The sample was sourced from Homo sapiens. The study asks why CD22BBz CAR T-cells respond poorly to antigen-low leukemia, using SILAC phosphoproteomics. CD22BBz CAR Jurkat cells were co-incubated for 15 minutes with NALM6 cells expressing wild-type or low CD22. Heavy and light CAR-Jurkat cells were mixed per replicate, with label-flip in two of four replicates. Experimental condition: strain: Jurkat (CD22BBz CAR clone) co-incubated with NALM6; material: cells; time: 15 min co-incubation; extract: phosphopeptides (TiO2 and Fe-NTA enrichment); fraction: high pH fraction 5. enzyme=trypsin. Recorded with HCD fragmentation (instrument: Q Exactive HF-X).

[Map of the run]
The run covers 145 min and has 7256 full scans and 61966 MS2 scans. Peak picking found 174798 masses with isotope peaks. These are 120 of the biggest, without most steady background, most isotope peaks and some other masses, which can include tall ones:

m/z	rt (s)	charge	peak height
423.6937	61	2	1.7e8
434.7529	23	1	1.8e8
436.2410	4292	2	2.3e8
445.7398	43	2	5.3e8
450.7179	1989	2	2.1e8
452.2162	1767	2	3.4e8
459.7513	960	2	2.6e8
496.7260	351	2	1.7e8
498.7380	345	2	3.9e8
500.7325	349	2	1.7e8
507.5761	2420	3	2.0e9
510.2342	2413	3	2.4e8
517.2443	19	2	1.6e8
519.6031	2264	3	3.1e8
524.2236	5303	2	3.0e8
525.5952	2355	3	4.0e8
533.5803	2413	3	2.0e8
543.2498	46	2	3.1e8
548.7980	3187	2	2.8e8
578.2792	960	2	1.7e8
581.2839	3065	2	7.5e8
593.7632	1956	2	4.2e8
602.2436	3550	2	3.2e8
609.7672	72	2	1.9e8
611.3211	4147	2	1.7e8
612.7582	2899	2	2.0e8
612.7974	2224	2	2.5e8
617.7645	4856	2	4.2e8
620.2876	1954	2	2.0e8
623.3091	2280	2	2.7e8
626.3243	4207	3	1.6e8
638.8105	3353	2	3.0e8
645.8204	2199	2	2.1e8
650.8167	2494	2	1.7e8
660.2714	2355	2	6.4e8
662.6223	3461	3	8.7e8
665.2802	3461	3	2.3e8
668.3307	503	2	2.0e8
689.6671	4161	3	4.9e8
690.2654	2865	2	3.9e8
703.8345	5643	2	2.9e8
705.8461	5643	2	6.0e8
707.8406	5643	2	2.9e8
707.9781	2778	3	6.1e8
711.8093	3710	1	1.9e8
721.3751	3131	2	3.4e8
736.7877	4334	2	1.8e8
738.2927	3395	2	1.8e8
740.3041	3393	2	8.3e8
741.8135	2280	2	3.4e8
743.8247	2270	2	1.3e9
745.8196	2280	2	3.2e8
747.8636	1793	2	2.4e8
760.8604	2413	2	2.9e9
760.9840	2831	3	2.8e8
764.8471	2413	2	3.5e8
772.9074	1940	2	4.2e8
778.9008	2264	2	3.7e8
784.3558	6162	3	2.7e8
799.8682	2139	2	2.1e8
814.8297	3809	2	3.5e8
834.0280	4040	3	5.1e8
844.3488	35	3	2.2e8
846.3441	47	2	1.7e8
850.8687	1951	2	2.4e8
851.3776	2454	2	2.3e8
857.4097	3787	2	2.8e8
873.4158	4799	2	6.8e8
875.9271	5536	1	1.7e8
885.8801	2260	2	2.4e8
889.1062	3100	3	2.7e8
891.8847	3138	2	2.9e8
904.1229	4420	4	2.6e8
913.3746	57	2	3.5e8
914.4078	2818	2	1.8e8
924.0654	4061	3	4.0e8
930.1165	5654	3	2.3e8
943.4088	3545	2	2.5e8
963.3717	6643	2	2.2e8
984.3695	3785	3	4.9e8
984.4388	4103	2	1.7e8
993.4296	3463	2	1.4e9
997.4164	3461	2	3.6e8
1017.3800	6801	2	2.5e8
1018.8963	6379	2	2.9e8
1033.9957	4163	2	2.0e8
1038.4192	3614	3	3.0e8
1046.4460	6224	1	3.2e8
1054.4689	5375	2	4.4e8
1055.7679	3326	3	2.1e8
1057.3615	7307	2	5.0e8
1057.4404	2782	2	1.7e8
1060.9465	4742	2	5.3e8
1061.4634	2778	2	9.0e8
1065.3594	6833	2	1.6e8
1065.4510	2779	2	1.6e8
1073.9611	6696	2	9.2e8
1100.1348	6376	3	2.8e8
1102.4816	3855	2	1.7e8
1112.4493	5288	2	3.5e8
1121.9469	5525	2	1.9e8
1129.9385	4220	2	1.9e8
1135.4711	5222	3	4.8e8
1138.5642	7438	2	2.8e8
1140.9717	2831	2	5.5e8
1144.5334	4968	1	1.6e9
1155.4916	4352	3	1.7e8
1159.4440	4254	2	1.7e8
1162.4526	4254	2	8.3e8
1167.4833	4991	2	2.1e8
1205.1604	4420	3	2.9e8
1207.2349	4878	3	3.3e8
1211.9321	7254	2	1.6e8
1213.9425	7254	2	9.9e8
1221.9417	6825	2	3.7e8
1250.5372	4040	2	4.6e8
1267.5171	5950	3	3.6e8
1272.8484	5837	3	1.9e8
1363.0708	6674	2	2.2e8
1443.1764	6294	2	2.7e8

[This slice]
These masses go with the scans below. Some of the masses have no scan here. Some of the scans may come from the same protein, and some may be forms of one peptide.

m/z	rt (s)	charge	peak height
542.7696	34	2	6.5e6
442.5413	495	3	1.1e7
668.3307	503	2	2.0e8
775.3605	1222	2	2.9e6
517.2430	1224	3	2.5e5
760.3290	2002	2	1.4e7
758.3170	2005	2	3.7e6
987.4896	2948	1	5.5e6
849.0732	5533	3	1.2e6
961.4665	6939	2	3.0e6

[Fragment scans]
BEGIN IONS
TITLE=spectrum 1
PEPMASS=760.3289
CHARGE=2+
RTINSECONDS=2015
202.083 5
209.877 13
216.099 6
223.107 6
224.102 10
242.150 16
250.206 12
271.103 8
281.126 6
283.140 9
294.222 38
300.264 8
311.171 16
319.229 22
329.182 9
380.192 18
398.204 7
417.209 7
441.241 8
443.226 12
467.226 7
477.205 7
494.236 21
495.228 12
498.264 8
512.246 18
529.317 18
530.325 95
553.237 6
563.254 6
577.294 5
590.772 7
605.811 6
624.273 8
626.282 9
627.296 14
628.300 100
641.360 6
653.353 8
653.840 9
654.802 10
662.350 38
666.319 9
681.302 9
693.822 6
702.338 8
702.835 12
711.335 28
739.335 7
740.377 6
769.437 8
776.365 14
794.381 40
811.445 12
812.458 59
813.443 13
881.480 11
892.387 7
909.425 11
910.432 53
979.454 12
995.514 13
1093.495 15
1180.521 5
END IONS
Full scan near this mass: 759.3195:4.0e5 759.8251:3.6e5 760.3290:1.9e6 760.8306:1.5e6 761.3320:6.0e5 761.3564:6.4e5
ID: LGASNS(+79.97)PGQPNS(+79.97)VK(+4.03) [0.99]
Peak identities:
* 250.206 = y2
* 417.209 = y3
* 628.300 = y5
* 910.432 = y8
* 242.150 = b3
* 329.182 = b4
* 443.226 = b5
* 319.229 = y3-H3PO4
* 530.325 = y5-H3PO4
* 739.335 = y6-NH3
* 812.458 = y8-H3PO4
* 979.454 = y9-H3PO4
* 1093.495 = y10-H3PO4
* 1180.521 = y11-H3PO4
* 590.772 = y11-H3PO4++
* 626.282 = y12-H3PO4++
* 654.802 = y13-H3PO4++
* 311.171 = b4-H2O
* 512.246 = b6-H3PO4
* 666.319 = b8-H3PO4
* 794.381 = b9-H3PO4
* 711.335 = p-H3PO4++
* 202.083 = int. SN
* 216.099 = int. GAS
* 283.140 = int. PGQ
* 380.192 = int. PGQP
* 494.236 = int. PGQPN

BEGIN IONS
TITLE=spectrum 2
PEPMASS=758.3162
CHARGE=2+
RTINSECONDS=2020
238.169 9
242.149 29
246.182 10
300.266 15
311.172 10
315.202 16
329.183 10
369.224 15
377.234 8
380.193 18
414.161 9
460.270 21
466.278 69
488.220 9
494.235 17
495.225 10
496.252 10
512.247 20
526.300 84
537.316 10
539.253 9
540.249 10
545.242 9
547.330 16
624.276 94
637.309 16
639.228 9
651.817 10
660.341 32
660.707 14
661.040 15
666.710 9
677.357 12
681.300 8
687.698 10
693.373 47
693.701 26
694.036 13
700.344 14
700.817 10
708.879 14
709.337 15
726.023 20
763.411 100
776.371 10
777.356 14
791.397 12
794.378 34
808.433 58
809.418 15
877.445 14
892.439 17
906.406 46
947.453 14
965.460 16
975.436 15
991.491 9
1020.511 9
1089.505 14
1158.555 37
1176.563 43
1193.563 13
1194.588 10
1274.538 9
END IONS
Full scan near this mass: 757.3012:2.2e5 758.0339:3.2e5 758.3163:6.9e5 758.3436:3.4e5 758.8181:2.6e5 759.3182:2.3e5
Relative to scan 1, the neutral mass is about 4.03 Da lighter. Recurring here: scan 1's b3 and b4. Moved by the same mass: that scan's y2 to 246.182, y5 to 624.276, y8 to 906.406.
ID: LGASNS(+79.97)PGQPNS(+79.97)VK [0.99]
Peak identities:
* 246.182 = y2
* 624.276 = y5
* 906.406 = y8
* 242.149 = b3
* 329.183 = b4
* 315.202 = y3-H3PO4
* 526.300 = y5-H3PO4
* 808.433 = y8-H3PO4
* 975.436 = y9-H3PO4
* 488.220 = y9-H3PO4++
* 545.242 = y10-H3PO4++
* 311.172 = b4-H2O
* 512.247 = b6-H3PO4
* 794.378 = b9-H3PO4
* 380.193 = int. PGQP
* 494.235 = int. PGQPN

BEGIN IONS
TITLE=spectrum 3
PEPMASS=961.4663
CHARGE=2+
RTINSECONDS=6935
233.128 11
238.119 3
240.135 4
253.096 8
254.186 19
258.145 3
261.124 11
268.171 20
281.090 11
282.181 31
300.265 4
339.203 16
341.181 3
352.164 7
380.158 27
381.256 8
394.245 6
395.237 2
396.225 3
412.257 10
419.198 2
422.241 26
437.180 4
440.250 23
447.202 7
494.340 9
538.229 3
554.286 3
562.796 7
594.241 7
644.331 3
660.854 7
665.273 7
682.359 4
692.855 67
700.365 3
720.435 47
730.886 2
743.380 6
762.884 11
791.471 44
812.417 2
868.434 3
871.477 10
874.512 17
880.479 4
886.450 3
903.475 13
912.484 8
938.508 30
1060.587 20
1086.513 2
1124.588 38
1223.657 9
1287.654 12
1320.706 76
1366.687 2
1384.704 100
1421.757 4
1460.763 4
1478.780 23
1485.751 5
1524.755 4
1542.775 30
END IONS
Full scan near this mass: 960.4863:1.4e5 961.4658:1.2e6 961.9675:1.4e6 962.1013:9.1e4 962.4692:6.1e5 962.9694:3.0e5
ID: S(+79.97)LVGTPYWM(+15.99)APELISR(+6.02) [0.99]
Peak identities:
* 268.171 = y2
* 381.256 = y3
* 494.340 = y4
* 720.435 = y6
* 791.471 = y7
* 938.508 = y8
* 1124.588 = y9
* 562.796 = y9++
* 1287.654 = y10
* 644.331 = y10++
* 1384.704 = y11
* 692.855 = y11++
* 1485.751 = y12
* 743.380 = y12++
* 1542.775 = y13
* 281.090 = b2
* 380.158 = b3
* 437.180 = b4
* 538.229 = b5
* 874.512 = y8-CH4SO
* 1060.587 = y9-CH4SO
* 554.286 = y9-NH3++
* 1223.657 = y10-CH4SO
* 1320.706 = y11-CH4SO
* 1366.687 = y11-H2O
* 660.854 = y11-CH4SO++
* 1421.757 = y12-CH4SO
* 1478.780 = y13-CH4SO
* 1524.755 = y13-H2O
* 762.884 = y13-H2O++
* 812.417 = y14-H2O++
* 282.181 = b3-H3PO4
* 339.203 = b4-H3PO4
* 440.250 = b5-H3PO4
* 700.365 = b7-H3PO4
* 886.450 = b8-H3PO4
* 253.096 = a2
* 352.164 = a3
* 912.484 = p-H3PO4++
* 233.128 = int. PY-CO
* 240.135 = int. VGT-H2O
* 258.145 = int. VGT
* 261.124 = int. PY
* 447.202 = int. PYW
* 594.241 = int. PYWM(+15.99)
* 665.273 = int. PYWM(+15.99)A

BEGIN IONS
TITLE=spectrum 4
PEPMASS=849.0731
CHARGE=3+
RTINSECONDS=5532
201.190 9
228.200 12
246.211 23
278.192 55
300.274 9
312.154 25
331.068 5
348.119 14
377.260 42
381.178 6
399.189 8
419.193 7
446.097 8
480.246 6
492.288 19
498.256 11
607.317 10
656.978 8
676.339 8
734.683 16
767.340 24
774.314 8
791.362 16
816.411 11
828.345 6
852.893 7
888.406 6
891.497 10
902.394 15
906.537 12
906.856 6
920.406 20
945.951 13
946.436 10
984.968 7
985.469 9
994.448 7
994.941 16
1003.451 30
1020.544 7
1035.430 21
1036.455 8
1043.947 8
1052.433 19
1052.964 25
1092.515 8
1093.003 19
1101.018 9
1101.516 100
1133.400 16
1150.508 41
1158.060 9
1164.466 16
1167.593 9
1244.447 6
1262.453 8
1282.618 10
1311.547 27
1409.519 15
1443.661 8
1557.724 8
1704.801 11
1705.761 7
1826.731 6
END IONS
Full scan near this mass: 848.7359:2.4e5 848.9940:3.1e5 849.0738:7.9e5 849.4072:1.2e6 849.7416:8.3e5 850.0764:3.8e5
ID: K(+4.03)LPVDSVFNK(+4.03)FEDEDS(+79.97)DDVPR(+6.02) [0.99]
Peak identities:
* 278.192 = y2
* 377.260 = y3
* 492.288 = y4
* 607.317 = y5
* 774.314 = y6
* 1133.400 = y9
* 1262.453 = y10
* 1409.519 = y11
* 828.345 = y13++
* 994.941 = y16++
* 1052.433 = y17++
* 1150.508 = y19++
* 767.340 = y19+++
* 246.211 = b2
* 676.339 = y6-H3PO4
* 791.362 = y7-H3PO4
* 920.406 = y8-H3PO4
* 1035.430 = y9-H3PO4
* 1164.466 = y10-H3PO4
* 1244.447 = y10-H2O
* 1311.547 = y11-H3PO4
* 1443.661 = y12-H3PO4
* 1557.724 = y13-H3PO4
* 852.893 = y14-H3PO4++
* 945.951 = y16-H3PO4++
* 1003.451 = y17-H3PO4++
* 1101.516 = y19-H3PO4++
* 1158.060 = y20-H3PO4++
* 228.200 = b2-H2O
* 816.411 = p-H3PO4+++
* 312.154 = int. PVD
* 399.189 = int. PVDS
* 498.256 = int. PVDSV

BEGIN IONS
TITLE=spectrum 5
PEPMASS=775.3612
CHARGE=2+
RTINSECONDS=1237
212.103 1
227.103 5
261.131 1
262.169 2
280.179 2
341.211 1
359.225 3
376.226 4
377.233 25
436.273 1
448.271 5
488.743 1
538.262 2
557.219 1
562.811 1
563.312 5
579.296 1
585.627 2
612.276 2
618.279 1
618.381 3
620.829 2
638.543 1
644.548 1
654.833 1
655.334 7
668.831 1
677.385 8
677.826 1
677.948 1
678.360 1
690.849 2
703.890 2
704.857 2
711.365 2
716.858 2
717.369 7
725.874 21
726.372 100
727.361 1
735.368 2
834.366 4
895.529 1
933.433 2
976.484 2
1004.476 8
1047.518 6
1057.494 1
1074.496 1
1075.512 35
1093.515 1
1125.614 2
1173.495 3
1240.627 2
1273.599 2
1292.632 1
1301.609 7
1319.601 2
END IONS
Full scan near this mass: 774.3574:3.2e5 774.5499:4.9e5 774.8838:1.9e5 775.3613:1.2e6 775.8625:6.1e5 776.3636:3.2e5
ID: AAS(+79.97)DTER(+6.02)DGLAPEK(+4.03) [0.99]
Peak identities:
* 280.179 = y2
* 377.233 = y3
* 448.271 = y4
* 618.381 = y6
* 895.529 = y8
* 1125.614 = y10
* 563.312 = y10++
* 1240.627 = y11
* 620.829 = y11++
* 1173.495 = b11
* 262.169 = y2-H2O
* 359.225 = y3-H2O
* 655.334 = y12-H3PO4++
* 690.849 = y13-H3PO4++
* 212.103 = b3-H3PO4
* 557.219 = b6-H3PO4
* 834.366 = b8-H3PO4
* 1004.476 = b10-H3PO4
* 1075.512 = b11-H3PO4
* 538.262 = b11-H3PO4++
* 1301.609 = b13-H3PO4
* 726.372 = p-H3PO4++
* 227.103 = int. PE

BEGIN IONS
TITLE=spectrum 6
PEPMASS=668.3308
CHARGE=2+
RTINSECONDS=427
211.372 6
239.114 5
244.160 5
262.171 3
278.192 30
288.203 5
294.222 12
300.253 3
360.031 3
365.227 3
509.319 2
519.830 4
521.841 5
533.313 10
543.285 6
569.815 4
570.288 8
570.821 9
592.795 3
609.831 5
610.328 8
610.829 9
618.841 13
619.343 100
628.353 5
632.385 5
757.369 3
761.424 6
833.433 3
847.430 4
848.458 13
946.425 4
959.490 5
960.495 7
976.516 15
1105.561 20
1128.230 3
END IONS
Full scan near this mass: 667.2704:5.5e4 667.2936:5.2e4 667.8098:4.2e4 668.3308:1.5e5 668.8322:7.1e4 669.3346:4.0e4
ID: K(+4.03)EQSEVSVS(+79.97)PR(+6.02) [0.55] or K(+4.03)EQSEVS(+79.97)VSPR(+6.02) [0.45]
Peak identities (first sequence):
* 278.192 = y2
* 946.425 = y8
* 262.171 = b2
* 533.313 = y5-H3PO4
* 632.385 = y6-H3PO4
* 761.424 = y7-H3PO4
* 848.458 = y8-H3PO4
* 976.516 = y9-H3PO4
* 1105.561 = y10-H3PO4
* 244.160 = b2-H2O
* 960.495 = b9-H3PO4
* 619.343 = p-H3PO4++

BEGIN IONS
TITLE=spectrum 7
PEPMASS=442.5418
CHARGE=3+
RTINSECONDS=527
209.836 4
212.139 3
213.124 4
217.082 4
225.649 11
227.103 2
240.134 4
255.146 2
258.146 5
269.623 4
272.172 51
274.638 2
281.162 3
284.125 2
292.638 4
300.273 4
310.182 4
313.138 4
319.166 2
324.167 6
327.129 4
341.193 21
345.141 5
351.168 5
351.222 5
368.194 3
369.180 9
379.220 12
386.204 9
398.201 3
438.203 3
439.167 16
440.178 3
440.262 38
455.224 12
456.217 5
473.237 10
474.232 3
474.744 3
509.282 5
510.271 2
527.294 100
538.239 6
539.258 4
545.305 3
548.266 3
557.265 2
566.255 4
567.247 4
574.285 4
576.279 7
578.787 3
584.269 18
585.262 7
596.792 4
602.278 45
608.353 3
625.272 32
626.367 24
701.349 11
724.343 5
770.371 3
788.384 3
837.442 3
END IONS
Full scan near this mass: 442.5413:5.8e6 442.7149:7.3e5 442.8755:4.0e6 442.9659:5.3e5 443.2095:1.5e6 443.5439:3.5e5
ID: KEQSEVSVS(+79.97)PR [0.99]
Peak identities:
* 272.172 = y2
* 439.167 = y3
* 538.239 = y4
* 269.623 = y4++
* 625.272 = y5
* 313.138 = y5++
* 724.343 = y6
* 258.146 = b2
* 386.204 = b3
* 473.237 = b4
* 602.278 = b5
* 701.349 = b6
* 788.384 = b7
* 255.146 = y2-NH3
* 341.193 = y3-H3PO4
* 440.262 = y4-H3PO4
* 527.294 = y5-H3PO4
* 626.367 = y6-H3PO4
* 240.134 = b2-H2O
* 368.194 = b3-H2O
* 369.180 = b3-NH3
* 455.224 = b4-H2O
* 456.217 = b4-NH3
* 584.269 = b5-H2O
* 585.262 = b5-NH3
* 292.638 = b5-H2O++
* 770.371 = b7-H2O
* 567.247 = b10-H2O++
* 574.285 = a5
* 217.082 = int. SE
* 327.129 = int. EQS-H2O
* 345.141 = int. EQS

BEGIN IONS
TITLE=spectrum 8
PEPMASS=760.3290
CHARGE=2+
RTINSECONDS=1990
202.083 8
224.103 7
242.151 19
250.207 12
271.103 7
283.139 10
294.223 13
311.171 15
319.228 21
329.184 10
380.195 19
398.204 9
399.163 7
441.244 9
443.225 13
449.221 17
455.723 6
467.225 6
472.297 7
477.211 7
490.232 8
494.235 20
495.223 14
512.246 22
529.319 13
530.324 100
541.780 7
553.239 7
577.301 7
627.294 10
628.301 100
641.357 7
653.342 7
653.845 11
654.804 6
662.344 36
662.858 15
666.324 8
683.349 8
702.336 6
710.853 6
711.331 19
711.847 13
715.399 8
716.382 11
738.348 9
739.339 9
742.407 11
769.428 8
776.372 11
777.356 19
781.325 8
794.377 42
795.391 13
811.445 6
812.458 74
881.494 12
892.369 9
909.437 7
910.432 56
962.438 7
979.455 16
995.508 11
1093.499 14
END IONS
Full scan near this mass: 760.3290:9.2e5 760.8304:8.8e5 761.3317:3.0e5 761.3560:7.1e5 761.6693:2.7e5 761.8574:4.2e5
Same precursor as scan 1 and at about the same time. Recurring here: that scan's b3, b4, b5, y2, y5 and y8.
ID: LGASNS(+79.97)PGQPNS(+79.97)VK(+4.03) [0.99]
Peak identities:
* 250.207 = y2
* 628.301 = y5
* 910.432 = y8
* 455.723 = y8++
* 242.151 = b3
* 329.184 = b4
* 443.225 = b5
* 892.369 = b9
* 319.228 = y3-H3PO4
* 530.324 = y5-H3PO4
* 738.348 = y6-H2O
* 739.339 = y6-NH3
* 715.399 = y7-H3PO4
* 812.458 = y8-H3PO4
* 979.455 = y9-H3PO4
* 490.232 = y9-H3PO4++
* 1093.499 = y10-H3PO4
* 654.804 = y13-H3PO4++
* 311.171 = b4-H2O
* 512.246 = b6-H3PO4
* 666.324 = b8-H3PO4
* 794.377 = b9-H3PO4
* 711.331 = p-H3PO4++
* 202.083 = int. SN
* 283.139 = int. PGQ
* 380.195 = int. PGQP
* 494.235 = int. PGQPN

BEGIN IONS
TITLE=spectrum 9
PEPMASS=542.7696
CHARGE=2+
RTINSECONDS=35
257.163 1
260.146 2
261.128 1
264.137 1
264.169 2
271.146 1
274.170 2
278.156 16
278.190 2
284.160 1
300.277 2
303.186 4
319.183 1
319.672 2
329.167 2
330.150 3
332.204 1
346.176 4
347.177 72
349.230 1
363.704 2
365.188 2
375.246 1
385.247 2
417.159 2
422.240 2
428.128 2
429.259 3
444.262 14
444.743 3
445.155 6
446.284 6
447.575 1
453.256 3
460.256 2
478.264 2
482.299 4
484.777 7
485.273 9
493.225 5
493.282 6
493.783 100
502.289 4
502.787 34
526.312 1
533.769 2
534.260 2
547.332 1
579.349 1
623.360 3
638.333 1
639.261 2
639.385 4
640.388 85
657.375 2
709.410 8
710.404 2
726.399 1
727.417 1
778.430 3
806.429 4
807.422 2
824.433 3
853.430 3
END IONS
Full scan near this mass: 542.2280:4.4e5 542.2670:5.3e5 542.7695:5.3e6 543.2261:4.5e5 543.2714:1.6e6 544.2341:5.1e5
ID: R(+6.02)DS(+79.97)PPPPAR(+6.02) [0.99]
Peak identities:
* 349.230 = y3
* 446.284 = y4
* 640.388 = y6
* 278.156 = b2
* 445.155 = b3
* 639.261 = b5
* 332.204 = y3-NH3
* 429.259 = y4-NH3
* 526.312 = y5-NH3
* 623.360 = y6-NH3
* 709.410 = y7-H3PO4
* 824.433 = y8-H3PO4
* 260.146 = b2-H2O
* 261.128 = b2-NH3
* 347.177 = b3-H3PO4
* 428.128 = b3-NH3
* 271.146 = b5-H3PO4++
* 638.333 = b6-H3PO4
* 319.672 = b6-H3PO4++
* 806.429 = b8-H3PO4
* 417.159 = a3
* 493.783 = p-H3PO4++
* 533.769 = p-H2O++
* 534.260 = p-NH3++
* 460.256 = int. PPPPA

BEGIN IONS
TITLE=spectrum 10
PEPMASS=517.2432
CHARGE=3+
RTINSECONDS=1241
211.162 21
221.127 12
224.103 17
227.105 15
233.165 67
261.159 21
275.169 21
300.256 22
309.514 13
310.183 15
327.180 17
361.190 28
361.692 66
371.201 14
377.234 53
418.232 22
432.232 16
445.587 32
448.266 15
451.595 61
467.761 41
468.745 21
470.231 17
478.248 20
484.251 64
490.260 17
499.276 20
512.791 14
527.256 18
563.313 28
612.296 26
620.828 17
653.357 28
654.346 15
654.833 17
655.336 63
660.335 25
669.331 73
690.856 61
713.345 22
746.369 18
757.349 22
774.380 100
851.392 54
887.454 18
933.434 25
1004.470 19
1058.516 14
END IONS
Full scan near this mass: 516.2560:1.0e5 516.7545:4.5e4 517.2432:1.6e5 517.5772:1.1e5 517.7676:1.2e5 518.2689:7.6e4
Same neutral mass as scan 5, at another charge and at about the same time. The peaks in common include scan 5's y3, y4, y10++ and y11++.
ID: AAS(+79.97)DTER(+6.02)DGLAPEK(+4.03) [0.99]
Peak identities:
* 377.234 = y3
* 448.266 = y4
* 512.791 = y9++
* 563.313 = y10++
* 620.828 = y11++
* 655.336 = y12-H3PO4++
* 690.856 = y13-H3PO4++
* 1004.470 = b10-H3PO4

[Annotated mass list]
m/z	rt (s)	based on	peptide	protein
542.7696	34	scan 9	R(+6.02)DS(+79.97)PPPPAR(+6.02)	PAK4
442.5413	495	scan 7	KEQSEVSVS(+79.97)PR	RSRC2
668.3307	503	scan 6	K(+4.03)EQSEVSVS(+79.97)PR(+6.02) (site uncertain)	RSRC2
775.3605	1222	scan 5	AAS(+79.97)DTER(+6.02)DGLAPEK(+4.03)	RSRC2
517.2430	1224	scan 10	AAS(+79.97)DTER(+6.02)DGLAPEK(+4.03)	RSRC2
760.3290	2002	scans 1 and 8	LGASNS(+79.97)PGQPNS(+79.97)VK(+4.03)	RBM25
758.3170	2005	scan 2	LGASNS(+79.97)PGQPNS(+79.97)VK	RBM25
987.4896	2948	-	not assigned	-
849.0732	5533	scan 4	K(+4.03)LPVDSVFNK(+4.03)FEDEDS(+79.97)DDVPR(+6.02)	RBM25
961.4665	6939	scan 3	S(+79.97)LVGTPYWM(+15.99)APELISR(+6.02)	PAK4

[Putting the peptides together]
- Scans 1, 2, 4 and 8: 2 peptides of RNA-binding protein 25 (RBM25, P49756). These scans cover residues 672-685 and 688-708 of its 843 residues.
- Scans 3 and 9: 2 peptides of Serine/threonine-protein kinase PAK 4 (PAK4, O96013). These scans cover residues 102-110 and 474-489 of its 591 residues.
- Scans 5, 6, 7 and 10: 2 peptides of Arginine/serine-rich coiled-coil protein 2 (RSRC2, Q7L4I2). These scans cover residues 2-15 and 24-34 of its 434 residues.